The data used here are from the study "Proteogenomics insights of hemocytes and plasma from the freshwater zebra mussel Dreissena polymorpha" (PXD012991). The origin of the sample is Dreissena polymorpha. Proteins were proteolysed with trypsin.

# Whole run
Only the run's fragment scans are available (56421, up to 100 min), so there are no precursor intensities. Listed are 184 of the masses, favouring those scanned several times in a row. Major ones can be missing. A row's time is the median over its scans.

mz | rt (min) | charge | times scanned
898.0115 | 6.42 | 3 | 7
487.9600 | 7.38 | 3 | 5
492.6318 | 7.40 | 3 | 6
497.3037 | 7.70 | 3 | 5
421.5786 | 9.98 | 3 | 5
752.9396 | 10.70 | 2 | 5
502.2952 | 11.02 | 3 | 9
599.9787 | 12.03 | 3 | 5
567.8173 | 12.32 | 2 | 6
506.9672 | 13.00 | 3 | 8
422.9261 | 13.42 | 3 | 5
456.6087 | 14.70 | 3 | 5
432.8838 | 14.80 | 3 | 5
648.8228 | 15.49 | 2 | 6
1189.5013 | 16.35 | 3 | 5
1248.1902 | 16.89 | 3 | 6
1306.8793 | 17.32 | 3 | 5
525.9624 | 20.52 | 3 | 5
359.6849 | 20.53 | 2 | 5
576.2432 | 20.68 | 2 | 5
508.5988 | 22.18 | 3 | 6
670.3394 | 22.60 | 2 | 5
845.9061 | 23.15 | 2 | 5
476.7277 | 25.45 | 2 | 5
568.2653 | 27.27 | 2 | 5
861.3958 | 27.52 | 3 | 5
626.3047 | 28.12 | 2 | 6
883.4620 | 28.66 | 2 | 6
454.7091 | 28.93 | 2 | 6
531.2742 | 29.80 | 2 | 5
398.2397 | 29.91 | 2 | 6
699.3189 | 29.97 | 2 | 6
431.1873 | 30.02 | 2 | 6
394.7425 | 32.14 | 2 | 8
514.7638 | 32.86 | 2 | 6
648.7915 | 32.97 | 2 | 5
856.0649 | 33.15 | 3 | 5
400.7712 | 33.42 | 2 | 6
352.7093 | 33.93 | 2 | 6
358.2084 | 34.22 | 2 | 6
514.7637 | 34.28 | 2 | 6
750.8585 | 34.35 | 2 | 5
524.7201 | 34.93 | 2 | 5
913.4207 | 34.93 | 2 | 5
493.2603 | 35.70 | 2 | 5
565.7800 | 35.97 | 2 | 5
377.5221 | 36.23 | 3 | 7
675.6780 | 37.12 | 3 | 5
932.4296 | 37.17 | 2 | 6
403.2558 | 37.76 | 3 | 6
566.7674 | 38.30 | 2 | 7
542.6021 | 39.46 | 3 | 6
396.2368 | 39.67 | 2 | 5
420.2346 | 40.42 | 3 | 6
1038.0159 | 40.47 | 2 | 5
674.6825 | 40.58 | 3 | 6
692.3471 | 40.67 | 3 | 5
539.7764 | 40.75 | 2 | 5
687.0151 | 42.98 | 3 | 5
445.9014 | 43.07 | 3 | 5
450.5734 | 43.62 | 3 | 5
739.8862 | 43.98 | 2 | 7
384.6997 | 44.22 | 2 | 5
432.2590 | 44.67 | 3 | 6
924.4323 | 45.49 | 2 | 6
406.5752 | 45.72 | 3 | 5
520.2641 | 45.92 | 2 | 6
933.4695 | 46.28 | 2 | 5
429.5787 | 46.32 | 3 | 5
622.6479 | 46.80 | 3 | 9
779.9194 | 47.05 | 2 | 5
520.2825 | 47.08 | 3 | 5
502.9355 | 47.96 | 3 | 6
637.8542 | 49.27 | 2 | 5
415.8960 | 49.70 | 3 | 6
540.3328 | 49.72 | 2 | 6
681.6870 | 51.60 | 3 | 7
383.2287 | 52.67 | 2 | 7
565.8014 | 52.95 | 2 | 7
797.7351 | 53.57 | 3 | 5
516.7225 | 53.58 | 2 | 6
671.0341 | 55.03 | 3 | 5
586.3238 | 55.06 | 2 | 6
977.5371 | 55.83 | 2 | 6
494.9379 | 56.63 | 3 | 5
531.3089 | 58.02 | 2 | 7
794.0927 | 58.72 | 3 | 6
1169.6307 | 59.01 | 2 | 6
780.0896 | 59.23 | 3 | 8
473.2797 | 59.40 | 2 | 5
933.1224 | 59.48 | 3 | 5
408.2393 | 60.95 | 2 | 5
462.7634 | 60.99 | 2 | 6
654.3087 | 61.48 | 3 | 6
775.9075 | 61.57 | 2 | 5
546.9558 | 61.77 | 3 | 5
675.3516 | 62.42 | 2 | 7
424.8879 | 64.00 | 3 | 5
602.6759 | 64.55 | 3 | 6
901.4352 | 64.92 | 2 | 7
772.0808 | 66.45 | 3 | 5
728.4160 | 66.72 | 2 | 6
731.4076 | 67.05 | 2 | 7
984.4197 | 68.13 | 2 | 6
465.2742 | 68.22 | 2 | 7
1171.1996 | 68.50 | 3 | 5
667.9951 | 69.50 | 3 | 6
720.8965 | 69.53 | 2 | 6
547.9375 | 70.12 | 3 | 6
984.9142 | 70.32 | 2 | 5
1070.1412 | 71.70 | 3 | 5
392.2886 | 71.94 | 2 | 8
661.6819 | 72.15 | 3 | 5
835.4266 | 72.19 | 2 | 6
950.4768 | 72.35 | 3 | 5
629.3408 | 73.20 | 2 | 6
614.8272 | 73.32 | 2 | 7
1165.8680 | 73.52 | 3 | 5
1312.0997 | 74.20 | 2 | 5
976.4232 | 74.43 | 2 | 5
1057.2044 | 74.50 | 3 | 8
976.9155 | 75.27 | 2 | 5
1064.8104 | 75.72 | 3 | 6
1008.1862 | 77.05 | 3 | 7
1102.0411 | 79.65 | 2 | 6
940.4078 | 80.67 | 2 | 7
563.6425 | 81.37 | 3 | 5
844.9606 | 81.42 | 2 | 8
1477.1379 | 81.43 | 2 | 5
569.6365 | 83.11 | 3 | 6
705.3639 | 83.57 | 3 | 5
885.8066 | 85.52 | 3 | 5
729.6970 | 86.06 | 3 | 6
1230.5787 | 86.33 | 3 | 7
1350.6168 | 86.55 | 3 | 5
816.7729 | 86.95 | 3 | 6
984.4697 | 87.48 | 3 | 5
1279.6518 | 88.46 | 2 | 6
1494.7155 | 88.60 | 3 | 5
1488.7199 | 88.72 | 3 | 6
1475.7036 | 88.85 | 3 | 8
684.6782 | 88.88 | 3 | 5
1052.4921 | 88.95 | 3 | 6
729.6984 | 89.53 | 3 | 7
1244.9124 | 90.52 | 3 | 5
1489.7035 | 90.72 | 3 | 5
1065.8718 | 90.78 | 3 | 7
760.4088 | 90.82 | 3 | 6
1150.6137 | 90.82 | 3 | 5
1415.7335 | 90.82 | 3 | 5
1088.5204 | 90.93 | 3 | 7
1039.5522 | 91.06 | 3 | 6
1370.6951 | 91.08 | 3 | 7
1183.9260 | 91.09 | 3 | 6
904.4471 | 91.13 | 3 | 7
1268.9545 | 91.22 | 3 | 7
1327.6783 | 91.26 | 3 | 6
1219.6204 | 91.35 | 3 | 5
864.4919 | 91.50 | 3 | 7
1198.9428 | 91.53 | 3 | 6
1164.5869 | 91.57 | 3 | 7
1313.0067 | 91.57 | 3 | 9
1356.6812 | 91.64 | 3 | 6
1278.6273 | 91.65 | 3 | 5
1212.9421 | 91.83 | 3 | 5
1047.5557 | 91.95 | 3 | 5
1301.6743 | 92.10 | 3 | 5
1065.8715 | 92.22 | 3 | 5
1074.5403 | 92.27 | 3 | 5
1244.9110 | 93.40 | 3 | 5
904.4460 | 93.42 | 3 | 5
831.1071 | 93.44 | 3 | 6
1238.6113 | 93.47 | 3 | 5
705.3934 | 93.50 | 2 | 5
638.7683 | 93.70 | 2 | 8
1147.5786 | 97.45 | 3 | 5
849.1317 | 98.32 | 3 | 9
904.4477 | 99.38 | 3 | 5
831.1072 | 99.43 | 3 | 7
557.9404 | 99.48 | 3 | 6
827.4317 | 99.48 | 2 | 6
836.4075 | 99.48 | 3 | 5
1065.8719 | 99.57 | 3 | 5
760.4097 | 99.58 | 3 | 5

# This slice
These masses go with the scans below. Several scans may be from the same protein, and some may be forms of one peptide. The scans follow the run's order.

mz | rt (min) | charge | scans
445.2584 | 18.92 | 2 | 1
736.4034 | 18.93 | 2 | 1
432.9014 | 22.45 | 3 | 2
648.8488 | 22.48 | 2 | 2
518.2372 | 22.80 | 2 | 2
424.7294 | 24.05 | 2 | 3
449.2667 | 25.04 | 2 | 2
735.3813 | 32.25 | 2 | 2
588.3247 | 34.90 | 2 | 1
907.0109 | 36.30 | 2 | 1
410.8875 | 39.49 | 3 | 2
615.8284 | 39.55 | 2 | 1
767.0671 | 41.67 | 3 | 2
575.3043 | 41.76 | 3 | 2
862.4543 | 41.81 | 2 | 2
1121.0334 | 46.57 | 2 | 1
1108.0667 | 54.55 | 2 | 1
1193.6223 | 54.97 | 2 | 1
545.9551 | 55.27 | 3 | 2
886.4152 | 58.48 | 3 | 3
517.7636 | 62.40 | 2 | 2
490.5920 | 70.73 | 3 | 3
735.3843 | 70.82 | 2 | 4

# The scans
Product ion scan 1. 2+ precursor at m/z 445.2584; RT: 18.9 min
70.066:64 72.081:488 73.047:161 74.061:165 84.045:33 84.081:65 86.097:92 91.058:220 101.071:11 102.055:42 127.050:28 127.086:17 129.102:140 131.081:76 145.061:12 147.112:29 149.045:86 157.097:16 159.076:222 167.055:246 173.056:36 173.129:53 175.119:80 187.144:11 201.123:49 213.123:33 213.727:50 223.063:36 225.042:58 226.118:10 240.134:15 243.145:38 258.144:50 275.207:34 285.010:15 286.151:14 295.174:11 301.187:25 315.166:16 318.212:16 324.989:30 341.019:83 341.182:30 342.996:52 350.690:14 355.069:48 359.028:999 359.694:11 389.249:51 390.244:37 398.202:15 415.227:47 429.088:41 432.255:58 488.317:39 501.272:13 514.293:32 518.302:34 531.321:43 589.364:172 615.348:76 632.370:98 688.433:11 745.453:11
Candidate sequences: {"TGVTVNK[Carbamyl]K": 0.90}
Source protein: Uncharacterized protein (DPMN_118122, A0A9D4JN80)
Annotation: 147.112 (y1), 318.212 (y2), 432.255 (y3), 531.321 (y4), 632.370 (y5), 159.076 (b2), 258.144 (b3), 129.102 (y1-H2O), 301.187 (y2-NH3), 415.227 (y3-NH3), 514.293 (y4-NH3), 615.348 (y5-NH3), 240.134 (b3-H2O), 341.182 (b4-H2O), 74.061 (a1), 131.081 (a2), 315.166 (internal TVN), 72.081 (imm V), 84.081 (imm K-NH3)

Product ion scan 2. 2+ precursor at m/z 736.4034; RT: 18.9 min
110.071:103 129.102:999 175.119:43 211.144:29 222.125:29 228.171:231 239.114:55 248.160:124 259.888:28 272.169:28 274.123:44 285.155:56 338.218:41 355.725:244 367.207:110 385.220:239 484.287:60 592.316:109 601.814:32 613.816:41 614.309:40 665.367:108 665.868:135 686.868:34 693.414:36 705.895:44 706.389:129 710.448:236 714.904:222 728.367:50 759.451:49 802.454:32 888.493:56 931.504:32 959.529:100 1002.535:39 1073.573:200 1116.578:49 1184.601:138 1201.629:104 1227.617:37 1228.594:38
Candidate sequences: {"VK[Carbamyl]QNAEFKVHTK": 0.35, "VKQNAEFK[Carbamyl]VHTK": 0.25, "[Carbamyl]-VKQNAEFKVHTK": 0.20}
The peaks do not settle the modification site.
Source protein: Uncharacterized protein (DPMN_118122, A0A9D4JN80)
Annotation, taking the likeliest candidate: 248.160 (y2), 385.220 (y3), 484.287 (y4), 759.451 (y6), 888.493 (y7), 959.529 (y8), 1073.573 (y9), 1201.629 (y10), 686.868 (y11++), 129.102 (y1-H2O), 367.207 (y3-H2O), 1184.601 (y10-NH3), 592.316 (y10-H2O++), 110.071 (imm H)

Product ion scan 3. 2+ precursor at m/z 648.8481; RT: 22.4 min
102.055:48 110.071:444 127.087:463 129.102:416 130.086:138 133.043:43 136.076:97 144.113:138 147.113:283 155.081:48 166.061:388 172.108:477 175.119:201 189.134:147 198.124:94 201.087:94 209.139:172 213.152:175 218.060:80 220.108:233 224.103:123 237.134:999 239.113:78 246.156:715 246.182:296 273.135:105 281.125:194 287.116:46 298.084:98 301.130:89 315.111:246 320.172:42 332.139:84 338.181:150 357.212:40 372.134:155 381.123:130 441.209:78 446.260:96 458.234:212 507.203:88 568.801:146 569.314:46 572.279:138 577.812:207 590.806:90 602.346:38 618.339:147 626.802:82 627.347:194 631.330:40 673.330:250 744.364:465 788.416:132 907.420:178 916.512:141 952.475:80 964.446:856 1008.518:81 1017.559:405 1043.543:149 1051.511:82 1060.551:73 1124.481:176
Candidate sequences: {"VHTK[Carbamyl]DAGVAEVK": 0.90}
Source protein: Uncharacterized protein (DPMN_118122, A0A9D4JN80)
Annotation: 147.113 (y1), 246.182 (y2), 446.260 (y4), 602.346 (y6), 788.416 (y8), 1060.551 (y10), 237.134 (b2), 338.181 (b3), 1051.511 (b10), 129.102 (y1-H2O), 130.086 (y1-NH3), 357.212 (y3-H2O), 1043.543 (y10-NH3), 590.806 (y11-NH3++), 320.172 (b3-H2O), 209.139 (a2), 102.055 (imm E), 110.071 (imm H)

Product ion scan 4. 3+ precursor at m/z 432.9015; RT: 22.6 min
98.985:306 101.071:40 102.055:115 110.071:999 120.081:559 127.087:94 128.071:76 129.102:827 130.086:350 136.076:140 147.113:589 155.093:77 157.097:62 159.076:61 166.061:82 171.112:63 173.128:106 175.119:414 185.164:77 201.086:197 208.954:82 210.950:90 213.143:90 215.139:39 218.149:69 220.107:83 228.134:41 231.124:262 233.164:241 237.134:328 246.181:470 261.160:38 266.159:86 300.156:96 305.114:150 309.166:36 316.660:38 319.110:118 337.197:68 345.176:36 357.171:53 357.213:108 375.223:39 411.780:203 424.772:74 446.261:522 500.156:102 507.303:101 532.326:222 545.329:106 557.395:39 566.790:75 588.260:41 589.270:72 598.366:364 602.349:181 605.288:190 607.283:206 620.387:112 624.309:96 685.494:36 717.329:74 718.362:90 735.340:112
The same neutral mass as scan 3, in a different charge state and at about the same time. The peaks in common include scan 3's b2, y1, y2, y4 and y6.
Candidate sequences: {"VHTK[Carbamyl]DAGVAEVK": 0.90}
Source protein: Uncharacterized protein (DPMN_118122, A0A9D4JN80)
Annotation: 147.113 (y1), 246.181 (y2), 375.223 (y3), 446.261 (y4), 545.329 (y5), 602.349 (y6), 337.197 (y7++), 237.134 (b2), 624.309 (b5), 129.102 (y1-H2O), 130.086 (y1-NH3), 357.213 (y3-H2O), 607.283 (b5-NH3), 735.340 (b7-NH3), 566.790 (b11-H2O++), 228.134 (internal AGV), 300.156 (internal VAE), 102.055 (imm E), 110.071 (imm H)

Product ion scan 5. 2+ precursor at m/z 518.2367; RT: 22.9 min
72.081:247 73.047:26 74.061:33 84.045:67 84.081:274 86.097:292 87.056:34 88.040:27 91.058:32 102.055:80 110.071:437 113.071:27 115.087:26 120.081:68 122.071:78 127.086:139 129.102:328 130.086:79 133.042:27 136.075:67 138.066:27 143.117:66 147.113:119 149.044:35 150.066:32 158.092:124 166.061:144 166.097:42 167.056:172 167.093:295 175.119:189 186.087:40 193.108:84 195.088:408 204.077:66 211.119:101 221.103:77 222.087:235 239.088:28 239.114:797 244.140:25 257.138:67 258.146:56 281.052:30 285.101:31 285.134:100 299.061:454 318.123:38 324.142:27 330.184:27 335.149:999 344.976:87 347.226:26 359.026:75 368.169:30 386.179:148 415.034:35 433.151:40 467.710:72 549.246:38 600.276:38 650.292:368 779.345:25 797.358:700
Candidate sequences: {"THFTVDC[Carbamidomethyl]R": 0.99}
Source protein: Uncharacterized protein (DPMN_118122, A0A9D4JN80)
Annotation: 175.119 (y1), 335.149 (y2), 549.246 (y4), 650.292 (y5), 797.358 (y6), 467.710 (y7++), 239.114 (b2), 386.179 (b3), 158.092 (y1-NH3), 318.123 (y2-NH3), 433.151 (y3-NH3), 779.345 (y6-H2O), 221.103 (b2-H2O), 368.169 (b3-H2O), 74.061 (a1), 211.119 (a2), 257.138 (internal HF-CO), 285.134 (internal HF), 72.081 (imm V), 88.040 (imm D), 110.071 (imm H), 120.081 (imm F), 133.042 (imm C(cam))

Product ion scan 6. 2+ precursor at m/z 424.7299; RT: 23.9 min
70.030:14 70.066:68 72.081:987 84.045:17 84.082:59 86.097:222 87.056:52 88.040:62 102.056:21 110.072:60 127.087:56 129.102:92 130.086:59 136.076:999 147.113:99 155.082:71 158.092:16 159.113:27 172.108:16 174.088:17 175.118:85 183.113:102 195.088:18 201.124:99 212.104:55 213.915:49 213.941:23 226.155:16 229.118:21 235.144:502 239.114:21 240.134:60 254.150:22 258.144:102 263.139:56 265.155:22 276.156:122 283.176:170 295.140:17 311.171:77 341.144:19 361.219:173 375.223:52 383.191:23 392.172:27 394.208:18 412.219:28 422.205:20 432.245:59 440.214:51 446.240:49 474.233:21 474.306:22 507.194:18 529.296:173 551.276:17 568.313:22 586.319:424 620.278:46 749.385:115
Candidate sequences: {"VYGPGVEK": 0.99}
Source protein: Uncharacterized protein (DPMN_118122, A0A9D4JN80)
Annotation: 147.113 (y1), 276.156 (y2), 375.223 (y3), 432.245 (y4), 529.296 (y5), 265.155 (y5++), 586.319 (y6), 749.385 (y7), 263.139 (b2), 474.233 (b5), 129.102 (y1-H2O), 130.086 (y1-NH3), 258.144 (y2-H2O), 568.313 (y6-H2O), 235.144 (a2), 446.240 (a5), 127.087 (internal GP-CO), 155.082 (internal GP), 201.124 (internal VE-CO), 212.104 (internal GPG), 229.118 (internal VE), 254.150 (internal PGV), 311.171 (internal GPGV), 383.191 (internal PGVE), 70.066 (imm P), 72.081 (imm V), 84.045 (imm E-H2O), 84.082 (imm K-NH3), 102.056 (imm E), 136.076 (imm Y)

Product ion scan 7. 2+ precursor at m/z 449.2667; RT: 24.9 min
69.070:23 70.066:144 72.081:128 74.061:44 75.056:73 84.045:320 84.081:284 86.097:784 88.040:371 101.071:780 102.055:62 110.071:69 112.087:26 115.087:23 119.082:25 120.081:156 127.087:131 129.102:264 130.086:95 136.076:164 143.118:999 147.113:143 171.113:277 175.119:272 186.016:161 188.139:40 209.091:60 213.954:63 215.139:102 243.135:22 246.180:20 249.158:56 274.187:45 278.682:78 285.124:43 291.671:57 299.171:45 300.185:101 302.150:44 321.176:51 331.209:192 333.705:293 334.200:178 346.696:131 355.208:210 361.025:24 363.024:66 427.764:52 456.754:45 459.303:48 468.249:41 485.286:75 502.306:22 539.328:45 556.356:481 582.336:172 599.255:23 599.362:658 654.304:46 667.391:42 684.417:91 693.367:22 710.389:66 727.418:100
Candidate sequences: {"GIQPK[Carbamyl]GVR": 0.90}
Source protein: Uncharacterized protein (DPMN_118122, A0A9D4JN80)
Annotation: 175.119 (y1), 274.187 (y2), 331.209 (y3), 502.306 (y4), 599.362 (y5), 300.185 (y5++), 727.418 (y6), 171.113 (b2), 299.171 (b3), 485.286 (y4-NH3), 582.336 (y5-NH3), 291.671 (y5-NH3++), 710.389 (y6-NH3), 143.118 (a2), 70.066 (imm P), 72.081 (imm V), 84.045 (imm Q-NH3), 86.097 (imm L/I), 101.071 (imm Q), 112.087 (imm R-NH3)

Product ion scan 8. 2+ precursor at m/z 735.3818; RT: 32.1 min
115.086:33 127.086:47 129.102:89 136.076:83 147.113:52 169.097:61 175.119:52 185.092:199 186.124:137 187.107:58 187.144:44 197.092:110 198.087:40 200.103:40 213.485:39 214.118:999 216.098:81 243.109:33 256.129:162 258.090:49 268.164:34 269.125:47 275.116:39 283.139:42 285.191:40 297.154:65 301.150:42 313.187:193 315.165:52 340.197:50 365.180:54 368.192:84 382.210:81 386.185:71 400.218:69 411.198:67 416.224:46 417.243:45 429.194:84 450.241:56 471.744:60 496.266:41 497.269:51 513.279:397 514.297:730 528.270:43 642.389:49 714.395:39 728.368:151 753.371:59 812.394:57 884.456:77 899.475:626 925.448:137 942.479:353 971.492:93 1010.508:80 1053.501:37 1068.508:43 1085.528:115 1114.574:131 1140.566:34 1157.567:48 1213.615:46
Candidate sequences: {"VNVSQPC[Carbamidomethyl]K[Carbamyl]PGNVK": 0.85}
Source protein: Uncharacterized protein (DPMN_118122, A0A9D4JN80)
Annotation: 147.113 (y1), 417.243 (y4), 514.297 (y5), 942.479 (y8), 471.744 (y8++), 1157.567 (y10), 214.118 (b2), 313.187 (b3), 400.218 (b4), 528.270 (b5), 1053.501 (b9), 129.102 (y1-H2O), 497.269 (y5-NH3), 925.448 (y8-NH3), 197.092 (b2-NH3), 382.210 (b4-H2O), 186.124 (a2), 285.191 (a3), 169.097 (internal VS-H2O), 187.107 (internal VS), 198.087 (internal SQ-H2O), 216.098 (internal SQ), 258.090 (internal PC[Carbamidomethyl]), 269.125 (internal PGN), 283.139 (internal NVS-H2O), 297.154 (internal VSQ-H2O), 301.150 (internal NVS), 315.165 (internal VSQ), 368.192 (internal PGNV), 429.194 (internal PC[Carbamidomethyl]K[Carbamyl])

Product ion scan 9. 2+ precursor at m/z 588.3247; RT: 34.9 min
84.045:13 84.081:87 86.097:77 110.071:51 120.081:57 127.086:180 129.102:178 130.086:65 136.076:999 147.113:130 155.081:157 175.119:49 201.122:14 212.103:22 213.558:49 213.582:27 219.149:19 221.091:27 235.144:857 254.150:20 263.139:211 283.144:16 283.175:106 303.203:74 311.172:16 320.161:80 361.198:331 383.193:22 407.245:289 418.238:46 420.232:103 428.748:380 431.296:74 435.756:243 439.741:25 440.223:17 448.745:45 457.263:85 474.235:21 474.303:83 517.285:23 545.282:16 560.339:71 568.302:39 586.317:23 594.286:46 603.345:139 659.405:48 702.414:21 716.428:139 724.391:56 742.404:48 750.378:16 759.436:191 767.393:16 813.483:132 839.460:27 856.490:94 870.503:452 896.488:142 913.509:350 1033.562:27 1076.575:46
Relative to scan 6, the neutral mass is about 327.19 Da heavier. The peaks in common include that scan's b2, b5 and y1. Moved by the same mass, divided by the ion's charge: scan 6's y2 to 603.345 (y5 here), y3 to 702.414 (y6 here), y4 to 759.436 (y7 here), y5 to 856.490 (y8 here), y5++ to 428.748 (y8++ here).
Candidate sequences: {"VYGPGVEK[Carbamyl]GVK": 0.90}
Source protein: Uncharacterized protein (DPMN_118122, A0A9D4JN80)
Annotation: 147.113 (y1), 303.203 (y3), 474.303 (y4), 603.345 (y5), 702.414 (y6), 759.436 (y7), 856.490 (y8), 428.748 (y8++), 913.509 (y9), 457.263 (y9++), 1076.575 (y10), 263.139 (b2), 320.161 (b3), 474.235 (b5), 129.102 (y1-H2O), 130.086 (y1-NH3), 586.317 (y5-NH3), 742.404 (y7-NH3), 839.460 (y8-NH3), 420.232 (y8-NH3++), 896.488 (y9-NH3), 448.745 (y9-NH3++), 235.144 (a2), 127.086 (internal GP-CO), 155.081 (internal GP), 212.103 (internal GPG), 221.091 (internal YG), 254.150 (internal PGV), 311.172 (internal GPGV), 383.193 (internal PGVE), 84.045 (imm E-H2O), 84.081 (imm K-NH3), 136.076 (imm Y)

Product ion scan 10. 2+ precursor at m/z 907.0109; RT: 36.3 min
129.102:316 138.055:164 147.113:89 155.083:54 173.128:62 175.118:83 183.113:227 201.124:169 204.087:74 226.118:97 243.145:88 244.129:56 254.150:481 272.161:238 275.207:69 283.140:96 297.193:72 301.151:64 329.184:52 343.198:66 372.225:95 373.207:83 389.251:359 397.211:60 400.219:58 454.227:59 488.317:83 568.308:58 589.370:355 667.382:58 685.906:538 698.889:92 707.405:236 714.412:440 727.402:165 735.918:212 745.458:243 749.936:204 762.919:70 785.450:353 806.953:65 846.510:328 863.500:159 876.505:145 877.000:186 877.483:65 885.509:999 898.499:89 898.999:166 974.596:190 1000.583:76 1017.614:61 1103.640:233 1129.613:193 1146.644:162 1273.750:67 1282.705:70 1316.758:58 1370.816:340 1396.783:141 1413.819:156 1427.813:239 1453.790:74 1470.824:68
Candidate sequences: {"VTAAGPGLEK[Carbamyl]TGVTVNKK": 0.90}
Source protein: Uncharacterized protein (DPMN_118122, A0A9D4JN80)
Annotation: 147.113 (y1), 275.207 (y2), 389.251 (y3), 488.317 (y4), 589.370 (y5), 745.458 (y7), 846.510 (y8), 1017.614 (y9), 1146.644 (y10), 1316.758 (y12), 1413.819 (y13), 707.405 (y13++), 1470.824 (y14), 735.918 (y14++), 806.953 (y16++), 201.124 (b2), 272.161 (b3), 343.198 (b4), 400.219 (b5), 667.382 (b8), 129.102 (y1-H2O), 372.225 (y3-NH3), 1000.583 (y9-NH3), 1129.613 (y10-NH3), 1396.783 (y13-NH3), 698.889 (y13-NH3++), 1453.790 (y14-NH3), 727.402 (y14-NH3++), 762.919 (y15-NH3++), 183.113 (b2-H2O), 254.150 (b3-H2O), 173.128 (a2), 898.499 (precursor-NH3++), 155.083 (internal GP), 226.118 (internal AGP), 243.145 (internal NK), 244.129 (internal TAA), 283.140 (internal AGPG), 301.151 (internal EK[Carbamyl]), 397.211 (internal PGLE), 568.308 (internal PGLEK[Carbamyl]), 898.999 (precursor-NH3++ isotope)

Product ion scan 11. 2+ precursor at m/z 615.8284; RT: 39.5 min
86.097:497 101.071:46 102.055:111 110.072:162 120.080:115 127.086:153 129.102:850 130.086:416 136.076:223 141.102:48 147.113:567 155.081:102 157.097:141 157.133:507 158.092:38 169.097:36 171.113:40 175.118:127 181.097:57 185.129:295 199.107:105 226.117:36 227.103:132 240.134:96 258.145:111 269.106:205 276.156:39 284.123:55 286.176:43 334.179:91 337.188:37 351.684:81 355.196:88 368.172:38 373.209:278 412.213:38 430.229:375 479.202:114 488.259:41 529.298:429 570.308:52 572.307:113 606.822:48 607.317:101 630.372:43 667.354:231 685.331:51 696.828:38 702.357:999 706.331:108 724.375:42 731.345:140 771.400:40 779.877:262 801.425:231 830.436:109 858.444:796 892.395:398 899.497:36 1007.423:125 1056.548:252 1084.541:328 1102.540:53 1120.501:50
Candidate sequences: {"SPFRVDVGPEK": 0.99}
Source protein: Uncharacterized protein (DPMN_118122, A0A9D4JN80)
Annotation: 147.113 (y1), 276.156 (y2), 373.209 (y3), 430.229 (y4), 529.298 (y5), 899.497 (y8), 572.307 (y10++), 488.259 (b4), 702.357 (b6), 351.684 (b6++), 801.425 (b7), 858.444 (b8), 1084.541 (b10), 129.102 (y1-H2O), 130.086 (y1-NH3), 258.145 (y2-H2O), 355.196 (y3-H2O), 570.308 (b5-NH3), 685.331 (b6-NH3), 157.097 (a2), 1056.548 (a10), 606.822 (precursor-H2O++), 607.317 (precursor-NH3++), 127.086 (internal GP-CO), 155.081 (internal GP), 199.107 (internal PE-CO), 227.103 (internal PE), 284.123 (internal GPE), 102.055 (imm E), 120.080 (imm F)

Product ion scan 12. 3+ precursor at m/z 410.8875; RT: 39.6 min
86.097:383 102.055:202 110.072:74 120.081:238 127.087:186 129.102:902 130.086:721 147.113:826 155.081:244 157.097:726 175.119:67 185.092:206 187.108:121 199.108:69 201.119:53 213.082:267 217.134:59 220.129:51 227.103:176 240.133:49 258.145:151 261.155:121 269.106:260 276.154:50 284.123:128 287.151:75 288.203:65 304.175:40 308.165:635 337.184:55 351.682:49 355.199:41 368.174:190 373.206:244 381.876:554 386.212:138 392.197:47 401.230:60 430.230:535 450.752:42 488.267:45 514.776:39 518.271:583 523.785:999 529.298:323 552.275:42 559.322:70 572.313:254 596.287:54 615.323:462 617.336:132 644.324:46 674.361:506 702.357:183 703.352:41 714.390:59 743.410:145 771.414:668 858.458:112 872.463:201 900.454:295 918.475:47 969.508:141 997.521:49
Same neutral mass as scan 11, at another charge and at about the same time. Recurring here: scan 11's b6, b6++, y1, y2, y3, y4, y5 and y10++.
Candidate sequences: {"SPFRVDVGPEK": 0.99}
Source protein: Uncharacterized protein (DPMN_118122, A0A9D4JN80)
Annotation: 147.113 (y1), 276.154 (y2), 373.206 (y3), 187.108 (y3++), 430.230 (y4), 529.298 (y5), 644.324 (y6), 523.785 (y9++), 572.313 (y10++), 381.876 (y10+++), 185.092 (b2), 702.357 (b6), 351.682 (b6++), 129.102 (y1-H2O), 130.086 (y1-NH3), 258.145 (y2-H2O), 355.199 (y3-H2O), 514.776 (y9-H2O++), 157.097 (a2), 674.361 (a6), 127.087 (internal GP-CO), 155.081 (internal GP), 199.108 (internal PE-CO), 227.103 (internal PE), 284.123 (internal GPE), 304.175 (internal FR), 401.230 (internal PFR), 518.271 (internal FRVD), 615.323 (internal PFRVD), 714.390 (internal PFRVDV), 102.055 (imm E), 120.081 (imm F)

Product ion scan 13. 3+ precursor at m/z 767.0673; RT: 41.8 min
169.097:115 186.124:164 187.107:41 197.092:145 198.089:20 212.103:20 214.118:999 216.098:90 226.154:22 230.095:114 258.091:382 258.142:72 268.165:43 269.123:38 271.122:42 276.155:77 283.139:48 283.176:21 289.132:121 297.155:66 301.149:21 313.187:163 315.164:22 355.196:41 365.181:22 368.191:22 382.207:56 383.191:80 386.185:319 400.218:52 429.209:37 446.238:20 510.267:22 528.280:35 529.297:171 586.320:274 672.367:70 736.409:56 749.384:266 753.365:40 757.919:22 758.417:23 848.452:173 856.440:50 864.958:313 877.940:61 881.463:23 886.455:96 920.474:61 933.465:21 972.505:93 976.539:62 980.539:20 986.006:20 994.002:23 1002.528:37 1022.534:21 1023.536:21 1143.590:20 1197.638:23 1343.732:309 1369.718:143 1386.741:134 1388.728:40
Relative to scan 8, the neutral mass is about 829.43 Da heavier. Shared peaks include scan 8's b2, b3, b4 and b5. Shifted by that mass, divided by the ion's charge: that scan's y1 to 976.539 (y9 here), y5 to 1343.732 (y13 here), y8++ to 886.455 (y16++ here).
Candidate sequences: {"VNVSQPC[Carbamidomethyl]K[Carbamyl]PGNVKVYGPGVEK": 0.90}
Source protein: Uncharacterized protein (DPMN_118122, A0A9D4JN80)
Annotation: 276.155 (y2), 529.297 (y5), 586.320 (y6), 749.384 (y7), 848.452 (y8), 976.539 (y9), 1343.732 (y13), 672.367 (y13++), 757.919 (y14++), 886.455 (y16++), 994.002 (y18++), 214.118 (b2), 313.187 (b3), 400.218 (b4), 528.280 (b5), 258.142 (y2-H2O), 877.940 (y16-NH3++), 197.092 (b2-NH3), 382.207 (b4-H2O), 383.191 (b4-NH3), 510.267 (b5-H2O), 186.124 (a2), 169.097 (internal VS-H2O), 187.107 (internal VS), 198.089 (internal SQ-H2O), 212.103 (internal GPG), 216.098 (internal SQ), 230.095 (internal PC[Carbamidomethyl]-CO), 258.091 (internal PC[Carbamidomethyl]), 269.123 (internal PGN), 283.139 (internal NVS-H2O), 297.155 (internal VSQ-H2O), 301.149 (internal NVS), 315.164 (internal VSQ), 368.191 (internal PGNV), 429.209 (internal NVSQ), 758.417 (y14++ isotope)

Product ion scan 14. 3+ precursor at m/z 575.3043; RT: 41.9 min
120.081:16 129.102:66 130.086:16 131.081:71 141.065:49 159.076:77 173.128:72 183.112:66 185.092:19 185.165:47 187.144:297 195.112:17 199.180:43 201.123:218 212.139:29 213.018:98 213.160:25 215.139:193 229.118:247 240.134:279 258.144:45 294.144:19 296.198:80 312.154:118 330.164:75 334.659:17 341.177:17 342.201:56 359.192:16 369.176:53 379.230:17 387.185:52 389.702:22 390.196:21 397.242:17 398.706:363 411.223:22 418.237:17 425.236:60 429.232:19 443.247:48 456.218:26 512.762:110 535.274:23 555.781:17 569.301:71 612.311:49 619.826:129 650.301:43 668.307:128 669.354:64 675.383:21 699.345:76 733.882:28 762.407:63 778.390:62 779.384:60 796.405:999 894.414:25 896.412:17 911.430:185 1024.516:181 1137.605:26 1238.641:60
Candidate sequences: {"GTVEVTILDPSGHRDK": 0.99}
Source protein: Uncharacterized protein (DPMN_118122, A0A9D4JN80)
Annotation: 418.237 (y3), 612.311 (y5), 699.345 (y6), 796.405 (y7), 398.706 (y7++), 911.430 (y8), 456.218 (y8++), 1024.516 (y9), 512.762 (y9++), 1137.605 (y10), 569.301 (y10++), 1238.641 (y11), 619.826 (y11++), 669.354 (y12++), 733.882 (y13++), 159.076 (b2), 258.144 (b3), 387.185 (b4), 129.102 (y1-H2O), 130.086 (y1-NH3), 341.177 (y6-H2O++), 778.390 (y7-H2O), 779.384 (y7-NH3), 389.702 (y7-H2O++), 390.196 (y7-NH3++), 894.414 (y8-NH3), 141.065 (b2-H2O), 240.134 (b3-H2O), 369.176 (b4-H2O), 131.081 (a2), 359.192 (a4), 173.128 (internal TV-CO), 183.112 (internal TV-H2O), 185.092 (internal PS), 187.144 (internal TI-CO), 201.123 (internal TV), 215.139 (internal TI), 229.118 (internal VE), 312.154 (internal TVE-H2O), 330.164 (internal TVE), 342.201 (internal ILD), 429.232 (internal TVEV), 443.247 (internal EVTI), 535.274 (internal PSGHR), 650.301 (internal PSGHRD)

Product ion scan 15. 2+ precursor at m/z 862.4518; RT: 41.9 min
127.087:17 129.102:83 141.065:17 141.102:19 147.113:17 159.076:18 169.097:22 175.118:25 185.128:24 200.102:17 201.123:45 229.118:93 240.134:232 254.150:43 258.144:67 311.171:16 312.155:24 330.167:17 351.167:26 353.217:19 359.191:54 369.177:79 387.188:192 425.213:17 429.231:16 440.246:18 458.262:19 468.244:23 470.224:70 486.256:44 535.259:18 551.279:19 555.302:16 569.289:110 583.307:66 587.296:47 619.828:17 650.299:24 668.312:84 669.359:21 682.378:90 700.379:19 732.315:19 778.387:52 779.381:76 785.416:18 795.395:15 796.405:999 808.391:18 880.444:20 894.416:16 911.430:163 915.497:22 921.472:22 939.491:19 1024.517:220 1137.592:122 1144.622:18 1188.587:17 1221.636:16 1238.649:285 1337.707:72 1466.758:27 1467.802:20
Same neutral mass as scan 14, in a different charge state and at about the same time. Recurring here: scan 14's b4, y7, y8, y9, y10, y11, y11++ and y12++.
Candidate sequences: {"GTVEVTILDPSGHRDK": 0.99}
Source protein: Uncharacterized protein (DPMN_118122, A0A9D4JN80)
Annotation: 147.113 (y1), 555.302 (y4), 796.405 (y7), 911.430 (y8), 1024.517 (y9), 1137.592 (y10), 1238.649 (y11), 619.828 (y11++), 1337.707 (y12), 669.359 (y12++), 1466.758 (y13), 159.076 (b2), 258.144 (b3), 387.188 (b4), 486.256 (b5), 587.296 (b6), 700.379 (b7), 129.102 (y1-H2O), 778.387 (y7-H2O), 779.381 (y7-NH3), 894.416 (y8-NH3), 1221.636 (y11-NH3), 141.065 (b2-H2O), 240.134 (b3-H2O), 369.177 (b4-H2O), 468.244 (b5-H2O), 569.289 (b6-H2O), 682.378 (b7-H2O), 359.191 (a4), 458.262 (a5), 201.123 (internal TV), 229.118 (internal VE), 312.155 (internal TVE-H2O), 330.167 (internal TVE), 429.231 (internal TVEV), 650.299 (internal PSGHRD)

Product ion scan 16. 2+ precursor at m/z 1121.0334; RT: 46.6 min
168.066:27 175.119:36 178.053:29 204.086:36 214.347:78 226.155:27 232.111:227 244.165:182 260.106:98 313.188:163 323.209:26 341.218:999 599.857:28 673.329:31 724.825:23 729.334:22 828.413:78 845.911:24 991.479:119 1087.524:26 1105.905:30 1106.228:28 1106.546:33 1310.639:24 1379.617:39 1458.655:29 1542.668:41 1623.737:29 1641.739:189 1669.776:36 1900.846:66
Candidate sequences: {"C[Carbamidomethyl]VPSKTEEGVYEC[Carbamidomethyl]VYVPPK": 0.99}
Source protein: Uncharacterized protein (DPMN_118122, A0A9D4JN80)
Annotation: 244.165 (y2), 341.218 (y3), 991.479 (y8), 1310.639 (y11), 1669.776 (y14), 260.106 (b2), 673.329 (b6), 1379.617 (b12), 1900.846 (b16), 226.155 (y2-H2O), 323.209 (y3-H2O), 232.111 (a2), 313.188 (internal PSK)

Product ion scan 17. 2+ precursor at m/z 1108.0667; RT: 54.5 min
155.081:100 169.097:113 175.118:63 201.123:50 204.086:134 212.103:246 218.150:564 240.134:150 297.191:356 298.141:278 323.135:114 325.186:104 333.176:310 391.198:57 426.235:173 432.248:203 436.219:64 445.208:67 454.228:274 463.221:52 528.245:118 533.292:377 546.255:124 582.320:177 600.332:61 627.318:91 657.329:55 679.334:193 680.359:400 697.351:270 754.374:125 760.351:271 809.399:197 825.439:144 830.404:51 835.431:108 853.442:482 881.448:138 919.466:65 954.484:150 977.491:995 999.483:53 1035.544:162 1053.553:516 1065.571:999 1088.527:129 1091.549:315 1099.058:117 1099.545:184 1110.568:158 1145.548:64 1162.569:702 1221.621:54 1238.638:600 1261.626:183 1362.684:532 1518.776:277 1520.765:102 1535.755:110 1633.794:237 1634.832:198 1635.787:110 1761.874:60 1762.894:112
Candidate sequences: {"GPGLEKDGVTVGQPAEFTVDAK": 0.99}
Source protein: Uncharacterized protein (DPMN_118122, A0A9D4JN80)
Annotation: 218.150 (y2), 333.176 (y3), 432.248 (y4), 533.292 (y5), 680.359 (y6), 809.399 (y7), 977.491 (y9), 1162.569 (y11), 1261.626 (y12), 1362.684 (y13), 1518.776 (y15), 1633.794 (y16), 1761.874 (y17), 881.448 (y17++), 155.081 (b2), 212.103 (b3), 325.186 (b4), 454.228 (b5), 582.320 (b6), 697.351 (b7), 754.374 (b8), 853.442 (b9), 954.484 (b10), 1053.553 (b11), 1110.568 (b12), 1238.638 (b13), 1535.755 (b16), 999.483 (b20++), 201.123 (y2-NH3), 1088.527 (y10-NH3), 1145.548 (y11-NH3), 436.219 (b5-H2O), 679.334 (b7-H2O), 835.431 (b9-H2O), 1035.544 (b11-H2O), 1221.621 (b13-NH3), 297.191 (a4), 426.235 (a5), 825.439 (a9), 1099.058 (precursor-H2O++), 1099.545 (precursor-NH3++), 169.097 (internal PA), 298.141 (internal PAE), 445.208 (internal PAEF), 546.255 (internal PAEFT)

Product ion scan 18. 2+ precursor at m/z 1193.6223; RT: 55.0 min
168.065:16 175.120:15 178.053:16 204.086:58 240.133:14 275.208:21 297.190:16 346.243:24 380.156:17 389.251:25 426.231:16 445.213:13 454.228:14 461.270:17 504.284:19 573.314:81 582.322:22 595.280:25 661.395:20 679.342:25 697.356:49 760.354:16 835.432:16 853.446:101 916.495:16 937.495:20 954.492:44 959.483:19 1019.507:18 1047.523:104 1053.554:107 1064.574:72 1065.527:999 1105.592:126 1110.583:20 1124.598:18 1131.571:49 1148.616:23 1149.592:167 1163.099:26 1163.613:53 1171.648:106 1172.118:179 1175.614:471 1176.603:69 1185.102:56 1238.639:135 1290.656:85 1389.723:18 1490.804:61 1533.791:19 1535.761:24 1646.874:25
Candidate sequences: no reliable match

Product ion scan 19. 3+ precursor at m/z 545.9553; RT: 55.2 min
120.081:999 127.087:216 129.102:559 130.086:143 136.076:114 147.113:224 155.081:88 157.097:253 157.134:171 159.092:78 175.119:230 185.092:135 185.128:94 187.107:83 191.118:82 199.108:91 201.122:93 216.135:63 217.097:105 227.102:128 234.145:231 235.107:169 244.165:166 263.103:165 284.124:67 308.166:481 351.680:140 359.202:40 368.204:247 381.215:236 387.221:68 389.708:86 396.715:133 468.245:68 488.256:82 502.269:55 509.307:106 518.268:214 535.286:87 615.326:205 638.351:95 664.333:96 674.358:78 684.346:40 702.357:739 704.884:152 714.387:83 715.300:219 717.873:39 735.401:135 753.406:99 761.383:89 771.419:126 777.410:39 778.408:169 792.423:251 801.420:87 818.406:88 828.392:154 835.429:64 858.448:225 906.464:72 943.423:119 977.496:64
Candidate sequences: unassigned

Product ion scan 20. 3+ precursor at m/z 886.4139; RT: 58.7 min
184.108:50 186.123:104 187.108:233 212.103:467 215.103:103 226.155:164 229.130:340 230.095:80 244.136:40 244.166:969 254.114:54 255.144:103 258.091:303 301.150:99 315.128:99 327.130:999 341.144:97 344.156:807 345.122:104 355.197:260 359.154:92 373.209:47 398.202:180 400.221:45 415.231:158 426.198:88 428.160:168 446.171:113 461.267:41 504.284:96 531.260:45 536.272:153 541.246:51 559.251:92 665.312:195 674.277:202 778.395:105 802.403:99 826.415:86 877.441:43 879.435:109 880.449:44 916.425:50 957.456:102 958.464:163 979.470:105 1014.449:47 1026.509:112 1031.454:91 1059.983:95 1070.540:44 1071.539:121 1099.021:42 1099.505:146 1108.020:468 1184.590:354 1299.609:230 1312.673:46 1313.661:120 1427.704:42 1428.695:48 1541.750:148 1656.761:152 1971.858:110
Candidate sequences: {"GK[Carbamyl]DVPC[Carbamidomethyl]STIDNKDGTFTIEYEPK": 0.90}
Source protein: Uncharacterized protein (DPMN_118122, A0A9D4JN80)
Annotation: 244.166 (y2), 373.209 (y3), 187.108 (y3++), 536.272 (y4), 665.312 (y5), 778.395 (y6), 879.435 (y7), 1026.509 (y8), 1184.590 (y10), 1299.609 (y11), 1427.704 (y12), 1541.750 (y13), 1656.761 (y14), 979.470 (y17++), 1108.020 (y19++), 229.130 (b2), 344.156 (b3), 226.155 (y2-H2O), 355.197 (y3-H2O), 1099.021 (y19-H2O++), 1099.505 (y19-NH3++), 212.103 (b2-NH3), 327.130 (b3-NH3), 426.198 (b4-NH3), 215.103 (internal DV), 230.095 (internal PC[Carbamidomethyl]-CO), 258.091 (internal PC[Carbamidomethyl]), 301.150 (internal KDG), 345.122 (internal PC[Carbamidomethyl]S), 446.171 (internal PC[Carbamidomethyl]ST), 559.251 (internal PC[Carbamidomethyl]STI), 674.277 (internal PC[Carbamidomethyl]STID)

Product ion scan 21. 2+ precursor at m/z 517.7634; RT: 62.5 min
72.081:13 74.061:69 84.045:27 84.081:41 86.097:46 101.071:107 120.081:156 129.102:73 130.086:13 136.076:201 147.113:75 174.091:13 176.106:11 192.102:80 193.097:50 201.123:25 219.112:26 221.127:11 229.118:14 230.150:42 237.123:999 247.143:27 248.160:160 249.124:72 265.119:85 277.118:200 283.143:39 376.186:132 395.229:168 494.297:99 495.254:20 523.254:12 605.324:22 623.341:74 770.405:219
Candidate sequences: {"TYFEVFTK": 0.99}
Source protein: Uncharacterized protein (DPMN_118122, A0A9D4JN80)
Annotation: 147.113 (y1), 248.160 (y2), 395.229 (y3), 494.297 (y4), 623.341 (y5), 770.405 (y6), 265.119 (b2), 129.102 (y1-H2O), 130.086 (y1-NH3), 230.150 (y2-H2O), 605.324 (y5-H2O), 74.061 (a1), 237.123 (a2), 201.123 (internal EV-CO), 221.127 (internal FT-CO), 229.118 (internal EV), 247.143 (internal VF), 249.124 (internal FT), 277.118 (internal FE), 376.186 (internal FEV), 523.254 (internal FEVF), 72.081 (imm V), 84.045 (imm E-H2O), 84.081 (imm K-NH3), 120.081 (imm F), 136.076 (imm Y)

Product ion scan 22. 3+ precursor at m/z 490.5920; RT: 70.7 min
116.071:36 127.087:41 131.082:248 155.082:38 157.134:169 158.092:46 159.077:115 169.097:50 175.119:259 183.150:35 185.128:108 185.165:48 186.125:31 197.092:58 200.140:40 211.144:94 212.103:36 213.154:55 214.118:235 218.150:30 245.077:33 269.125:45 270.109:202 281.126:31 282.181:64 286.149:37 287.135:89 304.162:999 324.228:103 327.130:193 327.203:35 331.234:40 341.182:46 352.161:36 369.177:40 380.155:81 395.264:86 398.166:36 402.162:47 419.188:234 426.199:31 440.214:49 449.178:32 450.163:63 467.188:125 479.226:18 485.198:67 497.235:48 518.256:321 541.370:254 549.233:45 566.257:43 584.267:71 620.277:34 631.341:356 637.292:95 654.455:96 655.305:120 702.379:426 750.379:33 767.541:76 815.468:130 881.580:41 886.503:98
Candidate sequences: {"SAGPGDVAIALVDER": 0.99}
Source protein: Uncharacterized protein (DPMN_118122, A0A9D4JN80)
Annotation: 175.119 (y1), 304.162 (y2), 419.188 (y3), 518.256 (y4), 631.341 (y5), 702.379 (y6), 815.468 (y7), 886.503 (y8), 159.077 (b2), 485.198 (b6), 584.267 (b7), 655.305 (b8), 158.092 (y1-NH3), 286.149 (y2-H2O), 287.135 (y2-NH3), 402.162 (y3-NH3), 352.161 (b5-H2O), 467.188 (b6-H2O), 566.257 (b7-H2O), 637.292 (b8-H2O), 750.379 (b9-H2O), 131.082 (a2), 127.087 (internal GP-CO), 155.082 (internal GP), 157.134 (internal AI-CO), 185.128 (internal AI), 212.103 (internal GPG), 245.077 (internal DE), 270.109 (internal PGD), 327.130 (internal GPGD), 369.177 (internal PGDV), 440.214 (internal PGDVA)

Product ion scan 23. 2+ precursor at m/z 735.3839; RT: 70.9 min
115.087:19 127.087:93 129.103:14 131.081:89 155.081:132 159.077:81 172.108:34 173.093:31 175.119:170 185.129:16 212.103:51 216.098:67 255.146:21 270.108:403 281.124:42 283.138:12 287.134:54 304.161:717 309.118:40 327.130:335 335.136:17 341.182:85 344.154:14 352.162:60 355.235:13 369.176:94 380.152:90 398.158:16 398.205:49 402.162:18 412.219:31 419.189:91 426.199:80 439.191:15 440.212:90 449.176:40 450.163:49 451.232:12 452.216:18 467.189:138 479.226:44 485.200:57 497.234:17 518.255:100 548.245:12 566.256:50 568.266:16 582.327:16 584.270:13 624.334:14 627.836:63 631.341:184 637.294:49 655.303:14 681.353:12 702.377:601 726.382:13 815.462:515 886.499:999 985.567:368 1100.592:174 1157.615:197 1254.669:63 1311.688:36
Same neutral mass as scan 22, in a different charge state and at about the same time. The peaks in common include that scan's y1, y2, y3, y4, y5, y6, y7 and y8.
Candidate sequences: {"SAGPGDVAIALVDER": 0.99}
Source protein: Uncharacterized protein (DPMN_118122, A0A9D4JN80)
Annotation: 175.119 (y1), 304.161 (y2), 419.189 (y3), 518.255 (y4), 631.341 (y5), 702.377 (y6), 815.462 (y7), 886.499 (y8), 985.567 (y9), 1100.592 (y10), 1157.615 (y11), 1254.669 (y12), 627.836 (y12++), 1311.688 (y13), 159.077 (b2), 216.098 (b3), 485.200 (b6), 584.270 (b7), 655.303 (b8), 287.134 (y2-NH3), 402.162 (y3-NH3), 352.162 (b5-H2O), 467.189 (b6-H2O), 566.256 (b7-H2O), 637.294 (b8-H2O), 131.081 (a2), 726.382 (precursor-H2O++), 127.087 (internal GP-CO), 155.081 (internal GP), 185.129 (internal AI), 212.103 (internal GPG), 270.108 (internal PGD), 283.138 (internal AGPG), 327.130 (internal GPGD), 355.235 (internal VAIA), 369.176 (internal PGDV), 440.212 (internal PGDVA)

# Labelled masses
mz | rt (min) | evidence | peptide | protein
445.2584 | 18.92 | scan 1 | TGVTVNK[Carbamyl]K | Uncharacterized protein (A0A9D4JN80)
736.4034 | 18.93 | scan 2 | VK[Carbamyl]QNAEFKVHTK (site uncertain) | Uncharacterized protein (A0A9D4JN80)
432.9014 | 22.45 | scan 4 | VHTK[Carbamyl]DAGVAEVK | Uncharacterized protein (A0A9D4JN80)
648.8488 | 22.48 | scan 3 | VHTK[Carbamyl]DAGVAEVK | Uncharacterized protein (A0A9D4JN80)
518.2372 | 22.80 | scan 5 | THFTVDC[Carbamidomethyl]R | Uncharacterized protein (A0A9D4JN80)
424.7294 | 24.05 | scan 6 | VYGPGVEK | Uncharacterized protein (A0A9D4JN80)
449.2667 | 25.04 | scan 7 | GIQPK[Carbamyl]GVR | Uncharacterized protein (A0A9D4JN80)
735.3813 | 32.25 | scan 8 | VNVSQPC[Carbamidomethyl]K[Carbamyl]PGNVK | Uncharacterized protein (A0A9D4JN80)
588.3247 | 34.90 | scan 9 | VYGPGVEK[Carbamyl]GVK | Uncharacterized protein (A0A9D4JN80)
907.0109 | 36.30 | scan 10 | VTAAGPGLEK[Carbamyl]TGVTVNKK | Uncharacterized protein (A0A9D4JN80)
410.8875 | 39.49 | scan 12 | SPFRVDVGPEK | Uncharacterized protein (A0A9D4JN80)
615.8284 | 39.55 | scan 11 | SPFRVDVGPEK | Uncharacterized protein (A0A9D4JN80)
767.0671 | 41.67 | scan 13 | VNVSQPC[Carbamidomethyl]K[Carbamyl]PGNVKVYGPGVEK | Uncharacterized protein (A0A9D4JN80)
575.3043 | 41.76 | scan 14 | GTVEVTILDPSGHRDK | Uncharacterized protein (A0A9D4JN80)
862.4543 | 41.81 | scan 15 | GTVEVTILDPSGHRDK | Uncharacterized protein (A0A9D4JN80)
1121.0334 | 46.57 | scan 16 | C[Carbamidomethyl]VPSKTEEGVYEC[Carbamidomethyl]VYVPPK | Uncharacterized protein (A0A9D4JN80)
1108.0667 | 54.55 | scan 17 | GPGLEKDGVTVGQPAEFTVDAK | Uncharacterized protein (A0A9D4JN80)
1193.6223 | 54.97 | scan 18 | unlabelled | -
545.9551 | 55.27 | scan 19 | unlabelled | -
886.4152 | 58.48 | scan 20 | GK[Carbamyl]DVPC[Carbamidomethyl]STIDNKDGTFTIEYEPK | Uncharacterized protein (A0A9D4JN80)
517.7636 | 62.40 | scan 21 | TYFEVFTK | Uncharacterized protein (A0A9D4JN80)
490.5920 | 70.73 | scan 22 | SAGPGDVAIALVDER | Uncharacterized protein (A0A9D4JN80)
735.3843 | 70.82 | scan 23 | SAGPGDVAIALVDER | Uncharacterized protein (A0A9D4JN80)

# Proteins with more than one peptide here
- Scans 1, 2, 3, 4, 5, 6, 7, 8, 9, 10, 11, 12, 13, 14, 15, 16, 17, 20, 21, 22 and 23: 17 peptides of Uncharacterized protein (DPMN_118122, A0A9D4JN80). These scans cover residues 157-182, 187-202, 263-290, 305-323, 341-351, 454-475, 536-559 and 564-609 of its 3838 residues.